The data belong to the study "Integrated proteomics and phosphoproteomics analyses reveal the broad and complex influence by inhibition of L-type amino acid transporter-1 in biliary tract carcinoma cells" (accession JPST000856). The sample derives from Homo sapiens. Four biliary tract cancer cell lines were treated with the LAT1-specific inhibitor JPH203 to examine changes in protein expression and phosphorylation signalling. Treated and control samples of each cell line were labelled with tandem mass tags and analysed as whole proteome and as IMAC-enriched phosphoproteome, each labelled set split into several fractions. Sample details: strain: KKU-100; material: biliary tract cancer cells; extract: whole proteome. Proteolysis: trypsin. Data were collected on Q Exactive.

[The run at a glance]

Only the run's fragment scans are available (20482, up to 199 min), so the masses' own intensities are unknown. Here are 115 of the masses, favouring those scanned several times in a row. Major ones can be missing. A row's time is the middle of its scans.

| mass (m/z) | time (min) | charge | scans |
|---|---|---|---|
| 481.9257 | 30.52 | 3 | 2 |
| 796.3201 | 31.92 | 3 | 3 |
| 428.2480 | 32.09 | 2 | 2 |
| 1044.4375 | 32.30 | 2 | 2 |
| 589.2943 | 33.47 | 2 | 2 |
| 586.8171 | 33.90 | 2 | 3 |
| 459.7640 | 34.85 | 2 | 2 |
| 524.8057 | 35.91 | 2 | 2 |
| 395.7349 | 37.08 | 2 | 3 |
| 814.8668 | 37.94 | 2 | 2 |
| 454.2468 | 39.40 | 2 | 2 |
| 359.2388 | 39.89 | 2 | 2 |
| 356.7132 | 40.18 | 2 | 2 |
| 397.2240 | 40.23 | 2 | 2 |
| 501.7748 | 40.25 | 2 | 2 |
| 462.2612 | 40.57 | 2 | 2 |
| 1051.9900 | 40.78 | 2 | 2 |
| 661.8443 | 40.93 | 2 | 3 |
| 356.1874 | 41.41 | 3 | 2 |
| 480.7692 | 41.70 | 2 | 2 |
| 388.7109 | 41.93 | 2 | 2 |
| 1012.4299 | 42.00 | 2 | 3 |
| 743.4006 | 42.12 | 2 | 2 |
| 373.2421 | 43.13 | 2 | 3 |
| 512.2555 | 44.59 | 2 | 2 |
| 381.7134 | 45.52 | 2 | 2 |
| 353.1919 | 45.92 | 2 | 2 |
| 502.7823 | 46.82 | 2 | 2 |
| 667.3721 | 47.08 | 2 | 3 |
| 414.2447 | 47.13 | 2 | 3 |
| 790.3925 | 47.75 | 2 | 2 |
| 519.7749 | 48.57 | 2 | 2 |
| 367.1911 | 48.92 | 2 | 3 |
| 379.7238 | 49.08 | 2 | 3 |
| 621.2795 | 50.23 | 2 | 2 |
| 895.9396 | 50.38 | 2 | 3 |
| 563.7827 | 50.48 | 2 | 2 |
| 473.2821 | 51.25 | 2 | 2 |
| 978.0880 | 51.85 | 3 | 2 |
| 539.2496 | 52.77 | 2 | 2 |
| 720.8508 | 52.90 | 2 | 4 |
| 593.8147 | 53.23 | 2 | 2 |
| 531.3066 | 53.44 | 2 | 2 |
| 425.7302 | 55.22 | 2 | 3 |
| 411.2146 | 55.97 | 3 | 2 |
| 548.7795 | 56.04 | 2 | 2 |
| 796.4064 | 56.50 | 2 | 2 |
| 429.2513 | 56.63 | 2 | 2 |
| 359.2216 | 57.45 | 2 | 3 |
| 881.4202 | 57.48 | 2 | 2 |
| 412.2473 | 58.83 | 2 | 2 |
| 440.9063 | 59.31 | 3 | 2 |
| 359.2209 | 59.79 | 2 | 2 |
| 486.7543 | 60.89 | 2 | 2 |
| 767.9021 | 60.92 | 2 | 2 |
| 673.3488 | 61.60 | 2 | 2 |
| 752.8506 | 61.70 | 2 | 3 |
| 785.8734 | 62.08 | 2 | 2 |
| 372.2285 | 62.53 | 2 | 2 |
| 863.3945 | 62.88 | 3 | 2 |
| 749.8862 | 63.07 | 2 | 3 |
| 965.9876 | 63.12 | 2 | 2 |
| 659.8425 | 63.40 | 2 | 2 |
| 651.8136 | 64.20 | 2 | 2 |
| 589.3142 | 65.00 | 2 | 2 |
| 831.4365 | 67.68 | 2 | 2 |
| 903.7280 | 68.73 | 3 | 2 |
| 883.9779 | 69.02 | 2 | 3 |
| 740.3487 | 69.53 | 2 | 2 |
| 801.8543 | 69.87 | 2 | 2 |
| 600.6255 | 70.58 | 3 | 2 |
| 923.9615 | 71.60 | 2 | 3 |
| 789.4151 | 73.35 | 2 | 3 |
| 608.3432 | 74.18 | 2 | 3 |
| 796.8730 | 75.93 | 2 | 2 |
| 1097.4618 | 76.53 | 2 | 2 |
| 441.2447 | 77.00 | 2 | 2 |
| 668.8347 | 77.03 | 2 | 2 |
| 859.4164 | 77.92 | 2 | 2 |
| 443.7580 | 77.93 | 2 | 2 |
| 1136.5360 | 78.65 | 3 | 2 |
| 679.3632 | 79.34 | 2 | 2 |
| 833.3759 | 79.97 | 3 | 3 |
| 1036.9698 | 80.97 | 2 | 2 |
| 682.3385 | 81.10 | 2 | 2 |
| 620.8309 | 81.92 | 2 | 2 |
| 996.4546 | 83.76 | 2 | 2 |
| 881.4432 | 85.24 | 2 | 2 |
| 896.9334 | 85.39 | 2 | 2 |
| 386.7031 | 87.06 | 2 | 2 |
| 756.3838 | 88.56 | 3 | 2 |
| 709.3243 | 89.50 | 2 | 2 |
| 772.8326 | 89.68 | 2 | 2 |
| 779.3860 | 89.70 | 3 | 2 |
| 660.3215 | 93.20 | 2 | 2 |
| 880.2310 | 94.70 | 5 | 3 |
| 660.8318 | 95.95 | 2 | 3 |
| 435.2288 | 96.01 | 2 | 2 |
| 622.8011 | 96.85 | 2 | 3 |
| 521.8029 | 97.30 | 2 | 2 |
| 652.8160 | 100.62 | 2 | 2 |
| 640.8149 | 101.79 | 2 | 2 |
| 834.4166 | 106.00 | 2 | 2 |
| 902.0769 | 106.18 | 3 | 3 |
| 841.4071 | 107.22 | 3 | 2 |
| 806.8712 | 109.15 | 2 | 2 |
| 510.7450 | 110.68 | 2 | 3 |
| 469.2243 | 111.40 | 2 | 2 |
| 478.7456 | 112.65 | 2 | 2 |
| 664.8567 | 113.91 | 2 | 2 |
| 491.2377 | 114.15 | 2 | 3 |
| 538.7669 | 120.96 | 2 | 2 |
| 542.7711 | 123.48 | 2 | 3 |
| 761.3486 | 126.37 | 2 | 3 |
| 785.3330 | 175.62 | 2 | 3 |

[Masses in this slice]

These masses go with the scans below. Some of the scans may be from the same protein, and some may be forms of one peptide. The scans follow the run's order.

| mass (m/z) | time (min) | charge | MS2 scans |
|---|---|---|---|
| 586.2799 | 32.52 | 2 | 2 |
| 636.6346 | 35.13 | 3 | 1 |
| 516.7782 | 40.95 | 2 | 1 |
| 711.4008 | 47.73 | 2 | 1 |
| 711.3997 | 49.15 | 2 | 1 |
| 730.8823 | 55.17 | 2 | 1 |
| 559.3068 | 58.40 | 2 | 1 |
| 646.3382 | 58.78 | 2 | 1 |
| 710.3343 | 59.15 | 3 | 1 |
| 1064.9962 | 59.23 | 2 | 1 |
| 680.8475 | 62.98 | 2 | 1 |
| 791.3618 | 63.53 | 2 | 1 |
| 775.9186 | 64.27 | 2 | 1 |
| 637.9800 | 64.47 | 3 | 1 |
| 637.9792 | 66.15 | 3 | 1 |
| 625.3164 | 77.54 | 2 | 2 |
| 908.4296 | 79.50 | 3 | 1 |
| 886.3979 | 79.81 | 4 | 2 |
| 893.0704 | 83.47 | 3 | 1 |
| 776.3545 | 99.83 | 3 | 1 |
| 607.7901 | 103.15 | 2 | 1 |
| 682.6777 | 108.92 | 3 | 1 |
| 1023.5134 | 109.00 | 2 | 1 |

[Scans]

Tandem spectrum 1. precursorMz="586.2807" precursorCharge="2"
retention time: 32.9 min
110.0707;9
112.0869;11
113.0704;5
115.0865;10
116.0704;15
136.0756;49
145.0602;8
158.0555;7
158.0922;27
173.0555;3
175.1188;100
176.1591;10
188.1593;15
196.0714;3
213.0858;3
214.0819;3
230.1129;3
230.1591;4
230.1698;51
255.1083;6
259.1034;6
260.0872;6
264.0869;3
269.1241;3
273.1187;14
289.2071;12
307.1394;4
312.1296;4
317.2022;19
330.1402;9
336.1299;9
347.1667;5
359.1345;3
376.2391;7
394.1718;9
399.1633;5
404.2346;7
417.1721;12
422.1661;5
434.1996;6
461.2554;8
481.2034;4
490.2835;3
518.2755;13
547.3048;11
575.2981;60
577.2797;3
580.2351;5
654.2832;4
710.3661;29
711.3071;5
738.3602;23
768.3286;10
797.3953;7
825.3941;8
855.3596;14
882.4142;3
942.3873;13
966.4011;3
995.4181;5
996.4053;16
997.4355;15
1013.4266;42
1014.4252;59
Sequence: [TMT6plex]-SSGGGYSGDR (99%)
Fragment matches: 175.12: y(1)+, 347.17: y(3)+, 434.20: y(4)+, 654.28: y(6)+, 711.31: y(7)+, 768.33: y(8)+, 855.36: y(9)+, 317.20: b(1)+, 404.23: b(2)+, 461.26: b(3)+, 518.28: b(4)+, 575.30: b(5)+, 738.36: b(6)+, 825.39: b(7)+, 882.41: b(8)+, 997.44: b(9)+, 158.09: y(1)-NH3+, 273.12: y(2)-NH3+, 330.14: y(3)-NH3+, 417.17: y(4)-NH3+, 580.24: y(5)-NH3+, 289.21: a(1)+, 376.24: a(2)+, 490.28: a(4)+, 547.30: a(5)+, 710.37: a(6)+, 797.40: a(7)+, 577.28: parent-H2O++, 145.06: internal-SG, 173.06: internal-GD, 259.10: internal-SGGG, 260.09: internal-SGD, 112.09: immonium R-NH3, 136.08: immonium Y, 230.17: tag ion

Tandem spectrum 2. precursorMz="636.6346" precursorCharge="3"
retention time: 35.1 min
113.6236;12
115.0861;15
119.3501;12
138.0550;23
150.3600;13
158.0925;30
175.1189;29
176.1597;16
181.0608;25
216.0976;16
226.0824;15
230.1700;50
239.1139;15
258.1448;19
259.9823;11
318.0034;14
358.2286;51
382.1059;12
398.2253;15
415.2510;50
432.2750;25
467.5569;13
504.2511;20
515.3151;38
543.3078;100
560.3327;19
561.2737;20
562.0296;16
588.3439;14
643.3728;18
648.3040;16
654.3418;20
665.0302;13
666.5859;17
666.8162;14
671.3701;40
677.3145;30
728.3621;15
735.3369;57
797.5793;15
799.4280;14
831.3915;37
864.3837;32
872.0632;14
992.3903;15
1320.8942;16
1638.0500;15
Sequence: [TMT6plex]-QGQQQNMESSGSQGGR (99%)
Fragment matches: 175.12: y(1)+, 504.25: y(5)+, 561.27: y(6)+, 648.30: y(7)+, 735.34: y(8)+, 864.38: y(9)+, 358.23: b(1)+, 415.25: b(2)+, 543.31: b(3)+, 671.37: b(4)+, 799.43: b(5)+, 158.09: y(1)-NH3+, 398.23: b(2)-NH3+, 654.34: b(4)-NH3+, 515.32: a(3)+, 643.37: a(4)+, 216.10: internal-SQ, 230.17: tag ion

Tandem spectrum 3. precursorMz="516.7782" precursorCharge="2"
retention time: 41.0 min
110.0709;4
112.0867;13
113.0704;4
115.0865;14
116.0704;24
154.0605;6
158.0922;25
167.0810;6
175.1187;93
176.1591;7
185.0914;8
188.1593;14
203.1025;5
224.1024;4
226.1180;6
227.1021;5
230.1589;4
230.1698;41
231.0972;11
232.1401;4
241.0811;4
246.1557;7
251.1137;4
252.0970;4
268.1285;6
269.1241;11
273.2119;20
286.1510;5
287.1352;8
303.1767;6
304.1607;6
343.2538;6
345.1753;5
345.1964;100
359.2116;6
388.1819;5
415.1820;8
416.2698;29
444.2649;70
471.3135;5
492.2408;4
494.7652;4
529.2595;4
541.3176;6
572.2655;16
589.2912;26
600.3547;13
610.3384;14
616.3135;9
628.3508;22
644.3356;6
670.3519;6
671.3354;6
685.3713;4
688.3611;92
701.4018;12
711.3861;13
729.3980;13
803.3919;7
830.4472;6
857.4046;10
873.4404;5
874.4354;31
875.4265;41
Sequence: [TMT6plex]-DVPSTER (99%)
Fragment matches: 175.12: y(1)+, 304.16: y(2)+, 492.24: y(4)+, 589.29: y(5)+, 688.36: y(6)+, 345.20: b(1)+, 444.26: b(2)+, 541.32: b(3)+, 628.35: b(4)+, 729.40: b(5)+, 158.09: y(1)-NH3+, 286.15: y(2)-H2O+, 287.14: y(2)-NH3+, 388.18: y(3)-NH3+, 572.27: y(5)-NH3+, 670.35: y(6)-H2O+, 671.34: y(6)-NH3+, 610.34: b(4)-H2O+, 711.39: b(5)-H2O+, 416.27: a(2)+, 600.35: a(4)+, 701.40: a(5)+, 167.08: internal-PS-H2O, 185.09: internal-PS, 203.10: internal-TE-CO, 231.10: internal-TE, 415.18: internal-PSTE, 112.09: immonium R-NH3, 230.17: tag ion

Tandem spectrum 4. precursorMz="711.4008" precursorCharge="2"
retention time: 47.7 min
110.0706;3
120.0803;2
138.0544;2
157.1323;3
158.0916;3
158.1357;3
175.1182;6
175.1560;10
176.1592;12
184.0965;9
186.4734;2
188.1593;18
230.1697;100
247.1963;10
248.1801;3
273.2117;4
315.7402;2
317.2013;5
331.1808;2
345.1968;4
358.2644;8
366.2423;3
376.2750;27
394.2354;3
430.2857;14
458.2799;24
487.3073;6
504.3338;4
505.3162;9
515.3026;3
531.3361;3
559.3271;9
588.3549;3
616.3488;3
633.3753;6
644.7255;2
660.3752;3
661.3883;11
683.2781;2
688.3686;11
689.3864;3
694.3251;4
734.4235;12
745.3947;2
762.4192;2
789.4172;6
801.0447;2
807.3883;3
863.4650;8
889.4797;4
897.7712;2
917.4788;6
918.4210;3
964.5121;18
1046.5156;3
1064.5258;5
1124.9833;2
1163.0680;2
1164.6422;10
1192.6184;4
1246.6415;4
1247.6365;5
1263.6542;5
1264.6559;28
Sequence: [TMT6plex]-TLSEEQEK[TMT6plex] (70%) / anything else (30%)
Fragment matches: 376.28: y(1)+, 505.32: y(2)+, 633.38: y(3)+, 762.42: y(4)+, 531.34: b(3)+, 660.38: b(4)+, 789.42: b(5)+, 917.48: b(6)+, 1046.52: b(7)+, 358.26: y(1)-H2O+, 487.31: y(2)-H2O+, 616.35: y(3)-NH3+, 745.39: y(4)-NH3+, 889.48: a(6)+, 230.17: tag ion

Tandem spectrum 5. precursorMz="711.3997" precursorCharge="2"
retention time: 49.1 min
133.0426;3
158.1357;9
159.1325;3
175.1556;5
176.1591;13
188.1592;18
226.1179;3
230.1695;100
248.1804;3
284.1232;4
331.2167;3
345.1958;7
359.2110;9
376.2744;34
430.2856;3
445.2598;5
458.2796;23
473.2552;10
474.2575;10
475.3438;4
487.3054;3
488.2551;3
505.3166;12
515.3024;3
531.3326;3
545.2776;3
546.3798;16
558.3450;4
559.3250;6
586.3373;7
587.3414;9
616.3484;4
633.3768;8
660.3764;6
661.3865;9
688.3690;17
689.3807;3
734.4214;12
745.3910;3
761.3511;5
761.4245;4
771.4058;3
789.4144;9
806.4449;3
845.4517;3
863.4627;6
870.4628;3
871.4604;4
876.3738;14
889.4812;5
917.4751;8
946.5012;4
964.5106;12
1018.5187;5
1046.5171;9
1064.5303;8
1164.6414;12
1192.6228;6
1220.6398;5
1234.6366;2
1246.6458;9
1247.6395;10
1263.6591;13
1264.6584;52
Sequence: [TMT6plex]-TLSEEQEK[TMT6plex] (90%)
Fragment matches: 376.27: y(1)+, 505.32: y(2)+, 633.38: y(3)+, 331.22: b(1)+, 531.33: b(3)+, 660.38: b(4)+, 789.41: b(5)+, 917.48: b(6)+, 1046.52: b(7)+, 487.31: y(2)-H2O+, 616.35: y(3)-NH3+, 745.39: y(4)-NH3+, 771.41: b(5)-H2O+, 761.42: a(5)+, 889.48: a(6)+, 1018.52: a(7)+, 230.17: tag ion

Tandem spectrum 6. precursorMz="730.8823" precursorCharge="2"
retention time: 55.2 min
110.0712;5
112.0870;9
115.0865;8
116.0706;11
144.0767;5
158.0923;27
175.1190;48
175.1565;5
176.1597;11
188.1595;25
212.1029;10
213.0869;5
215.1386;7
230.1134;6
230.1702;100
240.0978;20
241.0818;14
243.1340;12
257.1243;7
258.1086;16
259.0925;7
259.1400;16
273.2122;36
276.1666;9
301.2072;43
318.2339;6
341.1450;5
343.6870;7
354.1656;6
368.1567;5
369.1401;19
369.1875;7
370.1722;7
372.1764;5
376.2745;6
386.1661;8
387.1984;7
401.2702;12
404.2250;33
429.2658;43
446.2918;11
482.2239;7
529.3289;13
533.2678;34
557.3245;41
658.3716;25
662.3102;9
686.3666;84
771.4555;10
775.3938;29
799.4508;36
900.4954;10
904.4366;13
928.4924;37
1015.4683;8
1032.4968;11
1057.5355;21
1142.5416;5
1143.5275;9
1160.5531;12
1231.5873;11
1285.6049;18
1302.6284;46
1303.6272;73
Sequence: [TMT6plex]-AQQELEEQTR (99%)
Fragment matches: 175.12: y(1)+, 276.17: y(2)+, 404.23: y(3)+, 533.27: y(4)+, 662.31: y(5)+, 775.39: y(6)+, 904.44: y(7)+, 1032.50: y(8)+, 1160.55: y(9)+, 301.21: b(1)+, 429.27: b(2)+, 557.32: b(3)+, 686.37: b(4)+, 799.45: b(5)+, 928.49: b(6)+, 1057.54: b(7)+, 158.09: y(1)-NH3+, 259.14: y(2)-NH3+, 387.20: y(3)-NH3+, 1015.47: y(8)-NH3+, 1142.54: y(9)-H2O+, 1143.53: y(9)-NH3+, 273.21: a(1)+, 401.27: a(2)+, 529.33: a(3)+, 658.37: a(4)+, 771.46: a(5)+, 900.50: a(6)+, 212.10: internal-QT-H2O, 215.14: internal-EL-CO, 230.11: internal-QT, 240.10: internal-QE-H2O, 241.08: internal-EE-H2O, 243.13: internal-EL, 257.12: internal-QQ, 258.11: internal-QE, 259.09: internal-EE, 354.17: internal-ELE-H2O, 368.16: internal-QQE-H2O, 372.18: internal-ELE, 386.17: internal-QQE, 112.09: immonium R-NH3, 230.17: tag ion

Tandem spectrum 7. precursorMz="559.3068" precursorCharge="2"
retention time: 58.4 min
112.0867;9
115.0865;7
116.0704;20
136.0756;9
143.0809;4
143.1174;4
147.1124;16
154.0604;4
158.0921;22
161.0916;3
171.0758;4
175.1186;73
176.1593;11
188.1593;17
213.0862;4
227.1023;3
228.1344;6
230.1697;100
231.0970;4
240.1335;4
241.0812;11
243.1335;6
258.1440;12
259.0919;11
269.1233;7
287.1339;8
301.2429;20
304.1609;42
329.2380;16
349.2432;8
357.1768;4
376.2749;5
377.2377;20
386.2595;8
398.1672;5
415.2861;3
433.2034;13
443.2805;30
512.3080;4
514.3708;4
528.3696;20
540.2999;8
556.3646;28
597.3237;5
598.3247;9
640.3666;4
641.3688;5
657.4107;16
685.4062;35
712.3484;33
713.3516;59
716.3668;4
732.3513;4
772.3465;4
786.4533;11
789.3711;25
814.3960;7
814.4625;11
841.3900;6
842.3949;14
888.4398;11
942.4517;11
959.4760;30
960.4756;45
Sequence: [TMT6plex]-VGGLEEER (99%)
Fragment matches: 175.12: y(1)+, 304.16: y(2)+, 433.20: y(3)+, 732.35: y(6)+, 789.37: y(7)+, 329.24: b(1)+, 386.26: b(2)+, 443.28: b(3)+, 556.36: b(4)+, 685.41: b(5)+, 158.09: y(1)-NH3+, 287.13: y(2)-NH3+, 772.35: y(7)-NH3+, 301.24: a(1)+, 415.29: a(3)+, 528.37: a(4)+, 657.41: a(5)+, 228.13: internal-GGL, 357.18: internal-GGLE, 112.09: immonium R-NH3, 230.17: tag ion

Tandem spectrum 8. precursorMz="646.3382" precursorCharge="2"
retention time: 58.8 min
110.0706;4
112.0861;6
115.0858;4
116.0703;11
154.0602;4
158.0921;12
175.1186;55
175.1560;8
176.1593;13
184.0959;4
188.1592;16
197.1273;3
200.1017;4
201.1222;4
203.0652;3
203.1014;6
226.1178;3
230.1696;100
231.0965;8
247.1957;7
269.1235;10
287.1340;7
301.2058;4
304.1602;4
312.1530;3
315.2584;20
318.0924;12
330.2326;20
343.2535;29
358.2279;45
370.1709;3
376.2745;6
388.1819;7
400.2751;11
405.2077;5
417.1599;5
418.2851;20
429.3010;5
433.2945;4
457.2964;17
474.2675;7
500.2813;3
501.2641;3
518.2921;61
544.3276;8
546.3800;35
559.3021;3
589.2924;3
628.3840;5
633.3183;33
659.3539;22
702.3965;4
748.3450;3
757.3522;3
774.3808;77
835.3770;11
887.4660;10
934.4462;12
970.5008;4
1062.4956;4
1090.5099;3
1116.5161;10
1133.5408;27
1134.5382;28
Sequence: [TMT6plex]-QVSDDLTER (99%)
Fragment matches: 175.12: y(1)+, 304.16: y(2)+, 405.21: y(3)+, 518.29: y(4)+, 633.32: y(5)+, 748.35: y(6)+, 835.38: y(7)+, 934.45: y(8)+, 358.23: b(1)+, 457.30: b(2)+, 544.33: b(3)+, 659.35: b(4)+, 774.38: b(5)+, 887.47: b(6)+, 158.09: y(1)-NH3+, 287.13: y(2)-NH3+, 388.18: y(3)-NH3+, 500.28: y(4)-H2O+, 501.26: y(4)-NH3+, 757.35: b(5)-NH3+, 970.50: b(7)-H2O+, 330.23: a(1)+, 429.30: a(2)+, 203.07: internal-SD, 203.10: internal-TE-CO, 231.10: internal-TE, 318.09: internal-SDD, 417.16: internal-VSDD, 112.09: immonium R-NH3, 230.17: tag ion

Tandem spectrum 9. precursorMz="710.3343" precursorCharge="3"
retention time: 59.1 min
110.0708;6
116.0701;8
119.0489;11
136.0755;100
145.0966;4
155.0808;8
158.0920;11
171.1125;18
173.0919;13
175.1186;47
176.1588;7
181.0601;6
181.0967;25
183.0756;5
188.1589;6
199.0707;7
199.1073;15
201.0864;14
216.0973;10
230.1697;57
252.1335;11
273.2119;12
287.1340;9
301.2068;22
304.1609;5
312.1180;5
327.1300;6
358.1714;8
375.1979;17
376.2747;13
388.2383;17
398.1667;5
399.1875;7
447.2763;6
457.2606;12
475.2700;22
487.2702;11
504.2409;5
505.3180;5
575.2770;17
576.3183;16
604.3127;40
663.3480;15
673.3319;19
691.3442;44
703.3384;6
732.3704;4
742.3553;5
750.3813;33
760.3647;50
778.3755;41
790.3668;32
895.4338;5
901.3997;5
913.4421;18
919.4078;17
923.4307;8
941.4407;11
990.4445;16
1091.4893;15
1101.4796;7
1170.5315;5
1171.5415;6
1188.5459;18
Sequence: [TMT6plex]-ASSESSYPTAESQAEAER (99%)
Fragment matches: 175.12: y(1)+, 304.16: y(2)+, 375.20: y(3)+, 504.24: y(4)+, 575.28: y(5)+, 703.34: y(6)+, 790.37: y(7)+, 919.41: y(8)+, 990.44: y(9)+, 1091.49: y(10)+, 1188.55: y(11)+, 301.21: b(1)+, 388.24: b(2)+, 475.27: b(3)+, 604.31: b(4)+, 691.34: b(5)+, 778.38: b(6)+, 941.44: b(7)+, 158.09: y(1)-NH3+, 287.13: y(2)-NH3+, 358.17: y(3)-NH3+, 901.40: y(8)-H2O+, 1170.53: y(11)-H2O+, 457.26: b(3)-H2O+, 673.33: b(5)-H2O+, 760.36: b(6)-H2O+, 923.43: b(7)-H2O+, 273.21: a(1)+, 447.28: a(3)+, 576.32: a(4)+, 663.35: a(5)+, 750.38: a(6)+, 913.44: a(7)+, 145.10: internal-TA-CO, 155.08: internal-TA-H2O, 171.11: internal-PT-CO, 173.09: internal-TA, 181.10: internal-PT-H2O, 183.08: internal-AE-H2O, 199.11: internal-PT, 201.09: internal-AE, 216.10: internal-SQ, 399.19: internal-PTAE, 136.08: immonium Y, 230.17: tag ion, 1171.54: y(11)-H2O+ isotope

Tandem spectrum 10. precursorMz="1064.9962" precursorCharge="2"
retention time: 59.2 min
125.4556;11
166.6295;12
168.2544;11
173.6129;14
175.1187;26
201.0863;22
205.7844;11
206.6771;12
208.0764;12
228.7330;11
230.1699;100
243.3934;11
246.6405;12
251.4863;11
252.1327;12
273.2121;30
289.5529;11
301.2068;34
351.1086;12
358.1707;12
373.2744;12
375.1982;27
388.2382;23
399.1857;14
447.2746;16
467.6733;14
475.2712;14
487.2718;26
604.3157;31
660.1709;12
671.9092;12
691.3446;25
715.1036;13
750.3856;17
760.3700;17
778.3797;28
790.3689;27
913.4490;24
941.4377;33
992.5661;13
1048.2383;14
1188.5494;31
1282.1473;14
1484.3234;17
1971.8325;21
Same neutral mass as scan 9, in a different charge state and at about the same time. Recurring here: scan 9's b(4)+, b(5)+, b(6)+, b(7)+, y(1)+, y(3)+, y(7)+ and y(11)+.
Sequence: [TMT6plex]-ASSESSYPTAESQAEAER (99%)
Fragment matches: 175.12: y(1)+, 375.20: y(3)+, 790.37: y(7)+, 1188.55: y(11)+, 301.21: b(1)+, 388.24: b(2)+, 475.27: b(3)+, 604.32: b(4)+, 691.34: b(5)+, 778.38: b(6)+, 941.44: b(7)+, 358.17: y(3)-NH3+, 760.37: b(6)-H2O+, 273.21: a(1)+, 447.27: a(3)+, 750.39: a(6)+, 913.45: a(7)+, 201.09: internal-AE, 399.19: internal-PTAE, 230.17: tag ion

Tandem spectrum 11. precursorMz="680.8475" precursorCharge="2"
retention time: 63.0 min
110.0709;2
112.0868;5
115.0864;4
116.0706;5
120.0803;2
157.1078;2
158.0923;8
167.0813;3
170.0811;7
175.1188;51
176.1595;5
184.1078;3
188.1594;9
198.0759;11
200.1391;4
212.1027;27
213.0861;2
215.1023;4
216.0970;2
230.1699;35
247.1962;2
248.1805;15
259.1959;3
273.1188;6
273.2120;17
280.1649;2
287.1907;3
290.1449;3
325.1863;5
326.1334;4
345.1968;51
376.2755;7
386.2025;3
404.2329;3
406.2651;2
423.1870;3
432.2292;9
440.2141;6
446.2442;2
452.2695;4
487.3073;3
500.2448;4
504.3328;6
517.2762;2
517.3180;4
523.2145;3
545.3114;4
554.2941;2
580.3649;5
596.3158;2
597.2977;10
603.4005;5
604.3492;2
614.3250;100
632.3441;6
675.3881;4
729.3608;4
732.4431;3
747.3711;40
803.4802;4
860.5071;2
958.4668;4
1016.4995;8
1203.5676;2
Sequence: [TMT6plex]-N[Deamidated]SLSDPNIDR (99%)
Fragment matches: 175.12: y(1)+, 290.14: y(2)+, 517.28: y(4)+, 614.33: y(5)+, 1016.50: y(9)+, 345.20: b(1)+, 432.23: b(2)+, 545.31: b(3)+, 632.34: b(4)+, 747.37: b(5)+, 958.47: b(7)+, 157.11: y(1)-H2O+, 158.09: y(1)-NH3+, 273.12: y(2)-NH3+, 386.20: y(3)-NH3+, 500.24: y(4)-NH3+, 596.32: y(5)-H2O+, 597.30: y(5)-NH3+, 404.23: a(2)+, 517.32: a(3)+, 604.35: a(4)+, 184.11: internal-PN-CO, 212.10: internal-PN, 213.09: internal-DP, 325.19: internal-PNI, 440.21: internal-DPNI, 112.09: immonium R-NH3, 230.17: tag ion

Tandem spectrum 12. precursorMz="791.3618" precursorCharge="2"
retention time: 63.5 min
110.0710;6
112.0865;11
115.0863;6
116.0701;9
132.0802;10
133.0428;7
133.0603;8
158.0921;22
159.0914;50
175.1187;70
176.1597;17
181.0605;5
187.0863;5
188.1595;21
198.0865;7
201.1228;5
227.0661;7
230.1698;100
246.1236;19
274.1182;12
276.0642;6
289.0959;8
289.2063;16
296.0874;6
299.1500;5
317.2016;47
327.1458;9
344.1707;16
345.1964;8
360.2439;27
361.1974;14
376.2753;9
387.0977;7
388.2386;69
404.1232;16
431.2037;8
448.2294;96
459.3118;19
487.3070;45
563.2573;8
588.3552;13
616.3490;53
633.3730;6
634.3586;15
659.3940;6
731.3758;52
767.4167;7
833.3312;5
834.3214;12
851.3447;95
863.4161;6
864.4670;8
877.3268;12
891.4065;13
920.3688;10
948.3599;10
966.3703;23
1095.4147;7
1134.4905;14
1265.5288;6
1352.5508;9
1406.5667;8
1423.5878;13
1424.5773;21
Sequence: [TMT6plex]-SVAEDTS[Phospho]DHRR (80%) / [TMT6plex]-SVAEDT[Phospho]SDHRR (5%) / anything else (15%)
Too few site-determining ions to place the modification firmly.
Fragment matches for the first candidate: 175.12: y(1)+, 851.34: y(6)+, 966.37: y(7)+, 1095.41: y(8)+, 1265.53: y(10)+, 317.20: b(1)+, 487.31: b(3)+, 616.35: b(4)+, 731.38: b(5)+, 158.09: y(1)-NH3+, 834.32: y(6)-NH3+, 948.36: y(7)-H2O+, 289.21: a(1)+, 459.31: a(3)+, 588.36: a(4)+, 110.07: immonium H, 112.09: immonium R-NH3, 230.17: tag ion

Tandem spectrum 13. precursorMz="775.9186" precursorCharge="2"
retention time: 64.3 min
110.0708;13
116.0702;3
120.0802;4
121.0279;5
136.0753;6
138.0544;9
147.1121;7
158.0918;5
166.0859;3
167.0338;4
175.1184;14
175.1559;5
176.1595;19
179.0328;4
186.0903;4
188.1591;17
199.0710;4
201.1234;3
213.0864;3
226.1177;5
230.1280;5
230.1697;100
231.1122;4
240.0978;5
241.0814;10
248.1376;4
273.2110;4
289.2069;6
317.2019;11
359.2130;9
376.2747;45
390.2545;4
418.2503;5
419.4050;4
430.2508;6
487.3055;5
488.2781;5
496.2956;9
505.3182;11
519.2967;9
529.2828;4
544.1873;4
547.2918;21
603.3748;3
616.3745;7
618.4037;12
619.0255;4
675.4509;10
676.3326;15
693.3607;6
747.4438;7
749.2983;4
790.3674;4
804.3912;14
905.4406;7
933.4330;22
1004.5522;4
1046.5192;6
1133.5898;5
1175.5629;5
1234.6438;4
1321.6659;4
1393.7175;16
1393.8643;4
Sequence: [TMT6plex]-STEEQELEK[TMT6plex] (99%)
Fragment matches: 376.27: y(1)+, 505.32: y(2)+, 618.40: y(3)+, 747.44: y(4)+, 1004.55: y(6)+, 1133.59: y(7)+, 1234.64: y(8)+, 317.20: b(1)+, 418.25: b(2)+, 547.29: b(3)+, 676.33: b(4)+, 804.39: b(5)+, 933.43: b(6)+, 1046.52: b(7)+, 1175.56: b(8)+, 487.31: y(2)-H2O+, 529.28: b(3)-H2O+, 289.21: a(1)+, 390.25: a(2)+, 519.30: a(3)+, 905.44: a(6)+, 230.17: tag ion

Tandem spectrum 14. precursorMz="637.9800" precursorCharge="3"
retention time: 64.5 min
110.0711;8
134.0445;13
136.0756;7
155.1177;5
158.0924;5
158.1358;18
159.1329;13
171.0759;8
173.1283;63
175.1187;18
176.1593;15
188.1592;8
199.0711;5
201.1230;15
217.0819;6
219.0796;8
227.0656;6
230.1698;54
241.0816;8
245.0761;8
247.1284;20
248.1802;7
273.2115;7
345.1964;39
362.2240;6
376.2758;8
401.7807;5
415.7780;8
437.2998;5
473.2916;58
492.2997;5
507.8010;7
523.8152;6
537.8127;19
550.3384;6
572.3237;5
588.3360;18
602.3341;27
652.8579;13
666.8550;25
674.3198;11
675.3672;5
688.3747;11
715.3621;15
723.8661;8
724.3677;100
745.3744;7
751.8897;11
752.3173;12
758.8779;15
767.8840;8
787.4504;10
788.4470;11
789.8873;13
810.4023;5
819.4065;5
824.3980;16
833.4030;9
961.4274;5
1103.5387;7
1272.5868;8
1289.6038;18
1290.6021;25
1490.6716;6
Sequence: DK[TMT6plex]K[TMT6plex]DEEEDMSLD (99%)
Fragment matches: 134.04: y(1)+, 247.13: y(2)+, 473.29: b(2)+, 415.78: b(3)++, 537.81: b(5)++, 602.33: b(6)++, 666.86: b(7)++, 724.37: b(8)++, 789.89: b(9)++, 833.40: b(10)++, 715.36: b(8)-H2O++, 824.40: b(10)-H2O++, 230.17: tag ion

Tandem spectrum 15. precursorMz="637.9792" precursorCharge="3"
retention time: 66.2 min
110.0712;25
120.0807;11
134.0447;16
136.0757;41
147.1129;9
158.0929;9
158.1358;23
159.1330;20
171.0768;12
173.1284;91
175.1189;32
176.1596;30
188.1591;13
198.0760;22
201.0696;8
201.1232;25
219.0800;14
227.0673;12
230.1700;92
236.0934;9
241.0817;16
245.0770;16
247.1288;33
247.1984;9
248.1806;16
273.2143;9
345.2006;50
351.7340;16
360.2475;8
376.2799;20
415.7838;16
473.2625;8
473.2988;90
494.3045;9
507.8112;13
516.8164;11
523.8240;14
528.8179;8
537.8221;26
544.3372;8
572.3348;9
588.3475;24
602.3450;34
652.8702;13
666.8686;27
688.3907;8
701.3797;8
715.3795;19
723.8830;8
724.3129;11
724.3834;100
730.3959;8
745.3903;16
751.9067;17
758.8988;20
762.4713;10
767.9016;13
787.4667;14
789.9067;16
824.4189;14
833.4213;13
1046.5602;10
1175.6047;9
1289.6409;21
Same precursor as scan 14, but 2 min later. Recurring here: scan 14's b(3)++, b(5)++, b(6)++, b(7)++, b(8)++, b(10)++, y(1)+ and y(2)+.
Sequence: DK[TMT6plex]K[TMT6plex]DEEEDMSLD (99%)
Fragment matches: 134.04: y(1)+, 247.13: y(2)+, 473.30: b(2)+, 415.78: b(3)++, 537.82: b(5)++, 602.35: b(6)++, 666.87: b(7)++, 724.38: b(8)++, 789.91: b(9)++, 833.42: b(10)++, 528.82: b(5)-H2O++, 715.38: b(8)-H2O++, 824.42: b(10)-H2O++

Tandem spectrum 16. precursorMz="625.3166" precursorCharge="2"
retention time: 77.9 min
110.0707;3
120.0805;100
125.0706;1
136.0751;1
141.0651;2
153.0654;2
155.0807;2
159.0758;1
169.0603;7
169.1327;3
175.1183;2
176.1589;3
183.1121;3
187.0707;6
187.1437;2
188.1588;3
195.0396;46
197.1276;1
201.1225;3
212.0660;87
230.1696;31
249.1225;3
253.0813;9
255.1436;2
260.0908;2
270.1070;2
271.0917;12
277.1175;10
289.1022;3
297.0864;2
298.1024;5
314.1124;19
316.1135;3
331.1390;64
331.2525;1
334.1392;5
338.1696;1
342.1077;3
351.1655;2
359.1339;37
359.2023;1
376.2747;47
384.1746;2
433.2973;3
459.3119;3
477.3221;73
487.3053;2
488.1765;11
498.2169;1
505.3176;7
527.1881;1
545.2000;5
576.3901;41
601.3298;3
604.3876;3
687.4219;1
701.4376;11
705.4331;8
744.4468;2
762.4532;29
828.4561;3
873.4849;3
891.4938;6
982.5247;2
Sequence: unidentified

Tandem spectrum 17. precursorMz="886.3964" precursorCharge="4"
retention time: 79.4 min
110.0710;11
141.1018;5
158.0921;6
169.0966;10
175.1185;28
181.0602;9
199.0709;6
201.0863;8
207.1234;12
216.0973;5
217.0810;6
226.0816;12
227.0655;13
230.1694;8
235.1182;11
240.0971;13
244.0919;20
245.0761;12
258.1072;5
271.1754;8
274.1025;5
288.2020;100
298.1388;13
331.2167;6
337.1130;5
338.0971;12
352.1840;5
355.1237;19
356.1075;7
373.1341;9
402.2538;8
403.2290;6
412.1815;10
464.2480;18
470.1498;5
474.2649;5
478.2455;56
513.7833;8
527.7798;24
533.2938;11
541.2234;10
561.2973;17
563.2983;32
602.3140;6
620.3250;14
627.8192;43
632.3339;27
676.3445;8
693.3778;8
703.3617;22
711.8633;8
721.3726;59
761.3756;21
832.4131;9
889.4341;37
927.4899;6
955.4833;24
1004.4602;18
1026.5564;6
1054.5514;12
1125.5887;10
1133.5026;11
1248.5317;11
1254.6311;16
Sequence: [TMT6plex]-TAMSTPHVAEPAENEQDEQDEN[Deamidated]GAEASADLR (99%)
Fragment matches: 175.12: y(1)+, 288.20: y(2)+, 403.23: y(3)+, 474.26: y(4)+, 561.30: y(5)+, 632.33: y(6)+, 761.38: y(7)+, 832.41: y(8)+, 889.43: y(9)+, 1004.46: y(10)+, 1133.50: y(11)+, 1248.53: y(12)+, 331.22: b(1)+, 402.25: b(2)+, 533.29: b(3)+, 620.33: b(4)+, 721.37: b(5)+, 955.48: b(7)+, 478.25: b(7)++, 1054.55: b(8)+, 527.78: b(8)++, 1125.59: b(9)+, 563.30: b(9)++, 1254.63: b(10)+, 627.82: b(10)++, 676.34: b(11)++, 711.86: b(12)++, 158.09: y(1)-NH3+, 271.18: y(2)-NH3+, 602.31: b(4)-H2O+, 703.36: b(5)-H2O+, 693.38: a(5)+, 927.49: a(7)+, 1026.56: a(8)+, 141.10: internal-PA-CO, 169.10: internal-PA, 201.09: internal-AE, 207.12: internal-PH-CO, 216.10: internal-EN-CO, 217.08: internal-DE-CO, 226.08: internal-EN-H2O, 227.07: internal-DE-H2O, 235.12: internal-PH, 240.10: internal-EQ-H2O, 244.09: internal-EN, 245.08: internal-DE, 258.11: internal-EQ, 274.10: internal-SAD, 298.14: internal-AEP, 355.12: internal-ENE-H2O, 373.13: internal-ENE, 412.18: internal-PAEN, 541.22: internal-PAENE, 110.07: immonium H, 230.17: tag ion

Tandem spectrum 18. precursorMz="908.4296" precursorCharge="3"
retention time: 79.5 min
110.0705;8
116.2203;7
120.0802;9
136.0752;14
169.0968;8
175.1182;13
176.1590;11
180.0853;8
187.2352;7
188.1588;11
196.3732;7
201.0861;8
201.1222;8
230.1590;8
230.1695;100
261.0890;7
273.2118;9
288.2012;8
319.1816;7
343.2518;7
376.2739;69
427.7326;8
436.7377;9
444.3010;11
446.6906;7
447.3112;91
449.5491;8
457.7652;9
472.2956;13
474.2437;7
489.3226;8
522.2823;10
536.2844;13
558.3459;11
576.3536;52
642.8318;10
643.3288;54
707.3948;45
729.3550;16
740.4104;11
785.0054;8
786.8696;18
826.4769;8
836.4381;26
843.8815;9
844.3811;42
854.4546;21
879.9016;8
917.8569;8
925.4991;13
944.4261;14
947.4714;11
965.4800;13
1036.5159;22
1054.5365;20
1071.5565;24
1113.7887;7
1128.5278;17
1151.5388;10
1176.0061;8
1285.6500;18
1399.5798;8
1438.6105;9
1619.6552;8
Sequence: [TMT6plex]-LERENAEVDGDDDAEEMEAK[TMT6plex] (99%)
Fragment matches: 376.27: y(1)+, 447.31: y(2)+, 576.35: y(3)+, 707.39: y(4)+, 836.44: y(5)+, 965.48: y(6)+, 1036.52: y(7)+, 1151.54: y(8)+, 1438.61: y(11)+, 343.25: b(1)+, 472.30: b(2)+, 1071.56: b(7)+, 536.28: b(7)++, 1285.65: b(9)+, 643.33: b(9)++, 729.36: b(11)++, 786.87: b(12)++, 844.38: b(13)++, 879.90: b(14)++, 944.43: b(15)++, 558.35: y(3)-H2O+, 947.47: y(6)-H2O+, 474.24: y(6)-H2O++, 740.41: b(4)-NH3+, 854.45: b(5)-NH3+, 427.73: b(5)-NH3++, 925.50: b(6)-NH3+, 1054.54: b(7)-NH3+, 444.30: a(2)+, 201.09: internal-AE, 261.09: internal-EM, 230.17: tag ion

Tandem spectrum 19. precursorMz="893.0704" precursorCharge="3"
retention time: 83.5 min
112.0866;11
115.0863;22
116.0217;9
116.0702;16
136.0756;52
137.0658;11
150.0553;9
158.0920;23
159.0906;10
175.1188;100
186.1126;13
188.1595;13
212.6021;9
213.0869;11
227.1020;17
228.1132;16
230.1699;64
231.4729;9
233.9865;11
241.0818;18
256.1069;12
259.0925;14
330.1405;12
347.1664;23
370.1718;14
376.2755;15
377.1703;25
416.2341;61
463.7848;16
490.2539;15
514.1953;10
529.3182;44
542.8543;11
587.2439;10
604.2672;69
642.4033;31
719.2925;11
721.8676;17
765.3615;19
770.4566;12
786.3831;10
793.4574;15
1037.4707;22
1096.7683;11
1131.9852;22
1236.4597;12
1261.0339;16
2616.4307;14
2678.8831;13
Sequence: [TMT6plex]-ADLLQREEEEEEEEDQEGDR (99%)
Fragment matches: 175.12: y(1)+, 347.17: y(3)+, 604.27: y(5)+, 719.29: y(6)+, 416.23: b(2)+, 529.32: b(3)+, 642.40: b(4)+, 770.46: b(5)+, 463.78: b(6)++, 721.87: b(10)++, 786.38: b(11)++, 1037.47: b(15)++, 158.09: y(1)-NH3+, 137.07: y(2)-NH3++, 330.14: y(3)-NH3+, 587.24: y(5)-NH3+, 241.08: internal-EE-H2O, 259.09: internal-EE, 112.09: immonium R-NH3, 230.17: tag ion

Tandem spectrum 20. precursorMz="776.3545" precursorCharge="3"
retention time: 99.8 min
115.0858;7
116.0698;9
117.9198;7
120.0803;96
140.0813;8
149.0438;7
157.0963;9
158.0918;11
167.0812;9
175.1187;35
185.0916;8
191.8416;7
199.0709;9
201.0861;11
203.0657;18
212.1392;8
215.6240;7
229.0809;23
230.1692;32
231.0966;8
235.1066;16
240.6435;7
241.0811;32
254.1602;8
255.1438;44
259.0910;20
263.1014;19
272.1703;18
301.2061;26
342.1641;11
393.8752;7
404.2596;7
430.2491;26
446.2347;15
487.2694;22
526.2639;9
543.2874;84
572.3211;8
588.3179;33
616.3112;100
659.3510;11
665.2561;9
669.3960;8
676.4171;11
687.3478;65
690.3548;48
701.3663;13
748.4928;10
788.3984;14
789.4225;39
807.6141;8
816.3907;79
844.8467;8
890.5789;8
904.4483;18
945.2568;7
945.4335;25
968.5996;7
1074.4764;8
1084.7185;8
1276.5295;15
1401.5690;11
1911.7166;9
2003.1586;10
Sequence: [TMT6plex]-AEGEAEEESDFDVFPSSPR (99%)
Fragment matches: 175.12: y(1)+, 272.17: y(2)+, 446.23: y(4)+, 543.29: y(5)+, 690.35: y(6)+, 789.42: y(7)+, 904.45: y(8)+, 526.26: y(9)++, 301.21: b(1)+, 430.25: b(2)+, 487.27: b(3)+, 616.31: b(4)+, 687.35: b(5)+, 816.39: b(6)+, 945.43: b(7)+, 1074.48: b(8)+, 1276.53: b(10)+, 158.09: y(1)-NH3+, 254.16: y(2)-H2O+, 255.14: y(2)-NH3+, 588.32: a(4)+, 659.35: a(5)+, 788.40: a(6)+, 157.10: internal-PS-CO, 167.08: internal-PS-H2O, 185.09: internal-PS, 201.09: internal-EA, 203.07: internal-SD, 231.10: internal-EE-CO, 235.11: internal-DF-CO, 241.08: internal-EE-H2O, 259.09: internal-EE, 263.10: internal-DF, 120.08: immonium F, 230.17: tag ion

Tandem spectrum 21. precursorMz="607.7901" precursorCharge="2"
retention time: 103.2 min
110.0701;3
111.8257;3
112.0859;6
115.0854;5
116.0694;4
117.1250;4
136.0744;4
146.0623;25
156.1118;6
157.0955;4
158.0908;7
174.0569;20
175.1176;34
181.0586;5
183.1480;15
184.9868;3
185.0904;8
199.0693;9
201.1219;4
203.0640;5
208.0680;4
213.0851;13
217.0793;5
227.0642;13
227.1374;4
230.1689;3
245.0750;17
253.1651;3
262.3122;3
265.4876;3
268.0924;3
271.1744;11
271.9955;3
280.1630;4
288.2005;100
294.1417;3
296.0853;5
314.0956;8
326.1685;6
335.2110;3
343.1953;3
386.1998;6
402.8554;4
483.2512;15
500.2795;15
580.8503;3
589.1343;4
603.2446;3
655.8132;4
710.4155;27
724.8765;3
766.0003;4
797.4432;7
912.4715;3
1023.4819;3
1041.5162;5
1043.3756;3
Sequence: [Acetyl]-MEDSPLPDLR (99%)
Fragment matches: 175.12: y(1)+, 288.20: y(2)+, 500.28: y(4)+, 710.42: y(6)+, 797.44: y(7)+, 912.47: y(8)+, 1041.52: y(9)+, 174.06: b(1)+, 158.09: y(1)-NH3+, 271.17: y(2)-NH3+, 386.20: y(3)-NH3+, 483.25: y(4)-NH3+, 146.06: a(1)+, 157.10: internal-SP-CO, 185.09: internal-SP, 203.06: internal-DS, 213.09: internal-PD, 217.08: internal-ED-CO, 227.06: internal-ED-H2O, 245.08: internal-ED, 326.17: internal-LPD, 112.09: immonium R-NH3

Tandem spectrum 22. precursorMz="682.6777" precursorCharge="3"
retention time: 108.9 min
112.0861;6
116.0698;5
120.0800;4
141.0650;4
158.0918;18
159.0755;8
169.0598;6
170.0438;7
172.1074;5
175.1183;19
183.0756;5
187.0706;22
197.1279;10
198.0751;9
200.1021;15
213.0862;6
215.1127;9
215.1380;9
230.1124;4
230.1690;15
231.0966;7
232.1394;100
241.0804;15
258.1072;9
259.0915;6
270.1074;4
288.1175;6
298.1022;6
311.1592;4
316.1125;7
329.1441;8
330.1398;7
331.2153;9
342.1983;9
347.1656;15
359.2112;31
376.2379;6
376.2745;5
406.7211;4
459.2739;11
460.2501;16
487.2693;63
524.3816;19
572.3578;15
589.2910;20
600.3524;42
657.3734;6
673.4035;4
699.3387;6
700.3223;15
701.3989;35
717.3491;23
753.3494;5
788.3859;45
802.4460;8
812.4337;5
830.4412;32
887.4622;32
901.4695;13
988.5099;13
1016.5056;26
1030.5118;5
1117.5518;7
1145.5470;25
Sequence: [TMT6plex]-EQLTEGEEIAQEIDGR (99%)
Fragment matches: 175.12: y(1)+, 232.14: y(2)+, 347.17: y(3)+, 460.25: y(4)+, 589.29: y(5)+, 717.35: y(6)+, 788.39: y(7)+, 901.47: y(8)+, 1030.51: y(9)+, 359.21: b(1)+, 487.27: b(2)+, 600.35: b(3)+, 701.40: b(4)+, 830.44: b(5)+, 887.46: b(6)+, 1016.51: b(7)+, 1145.55: b(8)+, 158.09: y(1)-NH3+, 215.11: y(2)-NH3+, 330.14: y(3)-NH3+, 699.34: y(6)-H2O+, 700.32: y(6)-NH3+, 812.43: b(5)-H2O+, 331.22: a(1)+, 459.27: a(2)+, 572.36: a(3)+, 673.40: a(4)+, 802.45: a(5)+, 988.51: a(7)+, 1117.55: a(8)+, 159.08: internal-EG-CO, 169.06: internal-EG-H2O, 172.11: internal-AQ-CO, 187.07: internal-EG, 197.13: internal-LT-H2O, 200.10: internal-AQ, 213.09: internal-TE-H2O, 215.14: internal-LT, 230.11: internal-QE-CO, 231.10: internal-TE, 241.08: internal-EE-H2O, 258.11: internal-QE, 259.09: internal-EE, 270.11: internal-TEG-H2O, 288.12: internal-TEG, 298.10: internal-EGE-H2O, 316.11: internal-EGE, 329.14: internal-AQE, 112.09: immonium R-NH3, 230.17: tag ion

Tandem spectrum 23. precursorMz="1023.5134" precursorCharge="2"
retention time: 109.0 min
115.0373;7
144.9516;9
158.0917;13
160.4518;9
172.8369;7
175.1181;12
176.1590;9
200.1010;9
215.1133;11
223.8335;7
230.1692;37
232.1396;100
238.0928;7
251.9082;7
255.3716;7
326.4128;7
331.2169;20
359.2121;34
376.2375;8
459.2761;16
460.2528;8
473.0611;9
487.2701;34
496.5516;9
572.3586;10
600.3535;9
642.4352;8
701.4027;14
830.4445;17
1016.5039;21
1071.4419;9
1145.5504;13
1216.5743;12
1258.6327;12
The same neutral mass as scan 22, in a different charge state and at about the same time. Recurring here: that scan's b(3)+, b(4)+, b(5)+, b(7)+, b(8)+, y(1)+, y(2)+ and y(4)+.
Sequence: [TMT6plex]-EQLTEGEEIAQEIDGR (99%)
Fragment matches: 175.12: y(1)+, 232.14: y(2)+, 460.25: y(4)+, 1216.57: y(11)+, 359.21: b(1)+, 487.27: b(2)+, 600.35: b(3)+, 701.40: b(4)+, 830.44: b(5)+, 1016.50: b(7)+, 1145.55: b(8)+, 1258.63: b(9)+, 158.09: y(1)-NH3+, 215.11: y(2)-NH3+, 331.22: a(1)+, 459.28: a(2)+, 572.36: a(3)+, 200.10: internal-AQ, 230.17: tag ion

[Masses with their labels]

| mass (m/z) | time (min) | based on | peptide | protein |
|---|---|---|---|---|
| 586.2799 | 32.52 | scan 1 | [TMT6plex]-SSGGGYSGDR | TAF15 |
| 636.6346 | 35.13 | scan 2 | [TMT6plex]-QGQQQNMESSGSQGGR | TAF15 |
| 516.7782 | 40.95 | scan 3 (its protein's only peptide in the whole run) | [TMT6plex]-DVPSTER | UBTF (rests on one peptide) |
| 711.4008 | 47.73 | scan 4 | [TMT6plex]-TLSEEQEK[TMT6plex] (uncertain) | PCNT, if the peptide is right |
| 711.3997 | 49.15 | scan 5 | [TMT6plex]-TLSEEQEK[TMT6plex] | PCNT |
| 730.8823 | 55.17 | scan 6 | [TMT6plex]-AQQELEEQTR | MSN |
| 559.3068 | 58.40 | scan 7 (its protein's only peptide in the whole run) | [TMT6plex]-VGGLEEER | APLP2 (rests on one peptide) |
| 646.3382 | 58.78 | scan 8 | [TMT6plex]-QVSDDLTER | PHB1 |
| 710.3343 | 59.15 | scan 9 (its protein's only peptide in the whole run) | [TMT6plex]-ASSESSYPTAESQAEAER | GLE1 (rests on one peptide) |
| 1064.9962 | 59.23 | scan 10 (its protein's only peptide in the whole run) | [TMT6plex]-ASSESSYPTAESQAEAER | GLE1 (rests on one peptide) |
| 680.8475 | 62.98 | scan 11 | [TMT6plex]-N[Deamidated]SLSDPNIDR | ARHGAP35 |
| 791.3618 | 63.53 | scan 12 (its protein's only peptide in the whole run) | [TMT6plex]-SVAEDTS[Phospho]DHRR (site uncertain) | HEATR6 (rests on one peptide) |
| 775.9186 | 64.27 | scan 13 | [TMT6plex]-STEEQELEK[TMT6plex] | TPX2 |
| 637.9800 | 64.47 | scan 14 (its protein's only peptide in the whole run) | DK[TMT6plex]K[TMT6plex]DEEEDMSLD | ADRM1 (rests on one peptide) |
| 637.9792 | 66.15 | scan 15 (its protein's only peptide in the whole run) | DK[TMT6plex]K[TMT6plex]DEEEDMSLD | ADRM1 (rests on one peptide) |
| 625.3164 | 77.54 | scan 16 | unknown | - |
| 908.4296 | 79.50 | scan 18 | [TMT6plex]-LERENAEVDGDDDAEEMEAK[TMT6plex] | EIF2S1 |
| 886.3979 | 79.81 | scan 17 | [TMT6plex]-TAMSTPHVAEPAENEQDEQDEN[Deamidated]GAEASADLR | MSN |
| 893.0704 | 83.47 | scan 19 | [TMT6plex]-ADLLQREEEEEEEEDQEGDR | PWP2 |
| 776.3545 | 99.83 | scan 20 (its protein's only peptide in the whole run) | [TMT6plex]-AEGEAEEESDFDVFPSSPR | CDC37L1 (rests on one peptide) |
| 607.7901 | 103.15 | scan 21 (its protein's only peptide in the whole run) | [Acetyl]-MEDSPLPDLR | LURAP1L (rests on one peptide) |
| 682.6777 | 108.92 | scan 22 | [TMT6plex]-EQLTEGEEIAQEIDGR | ARHGAP35 |
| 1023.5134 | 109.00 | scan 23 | [TMT6plex]-EQLTEGEEIAQEIDGR | ARHGAP35 |

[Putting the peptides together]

- Scans 1 and 2: 2 peptides of TATA-binding protein-associated factor 2N (TAF15, Q92804). These scans cover residues 86-101 and 432-441 of its 592 residues.
- Scans 6 and 17: 2 peptides of Moesin (MSN, P26038). These scans cover residues 361-370 and 465-495 of its 577 residues.
- Scans 11, 22 and 23: 2 peptides of Rho GTPase-activating protein 35 (ARHGAP35, Q9NRY4). These scans cover residues 588-597 and 903-918 of its 1499 residues.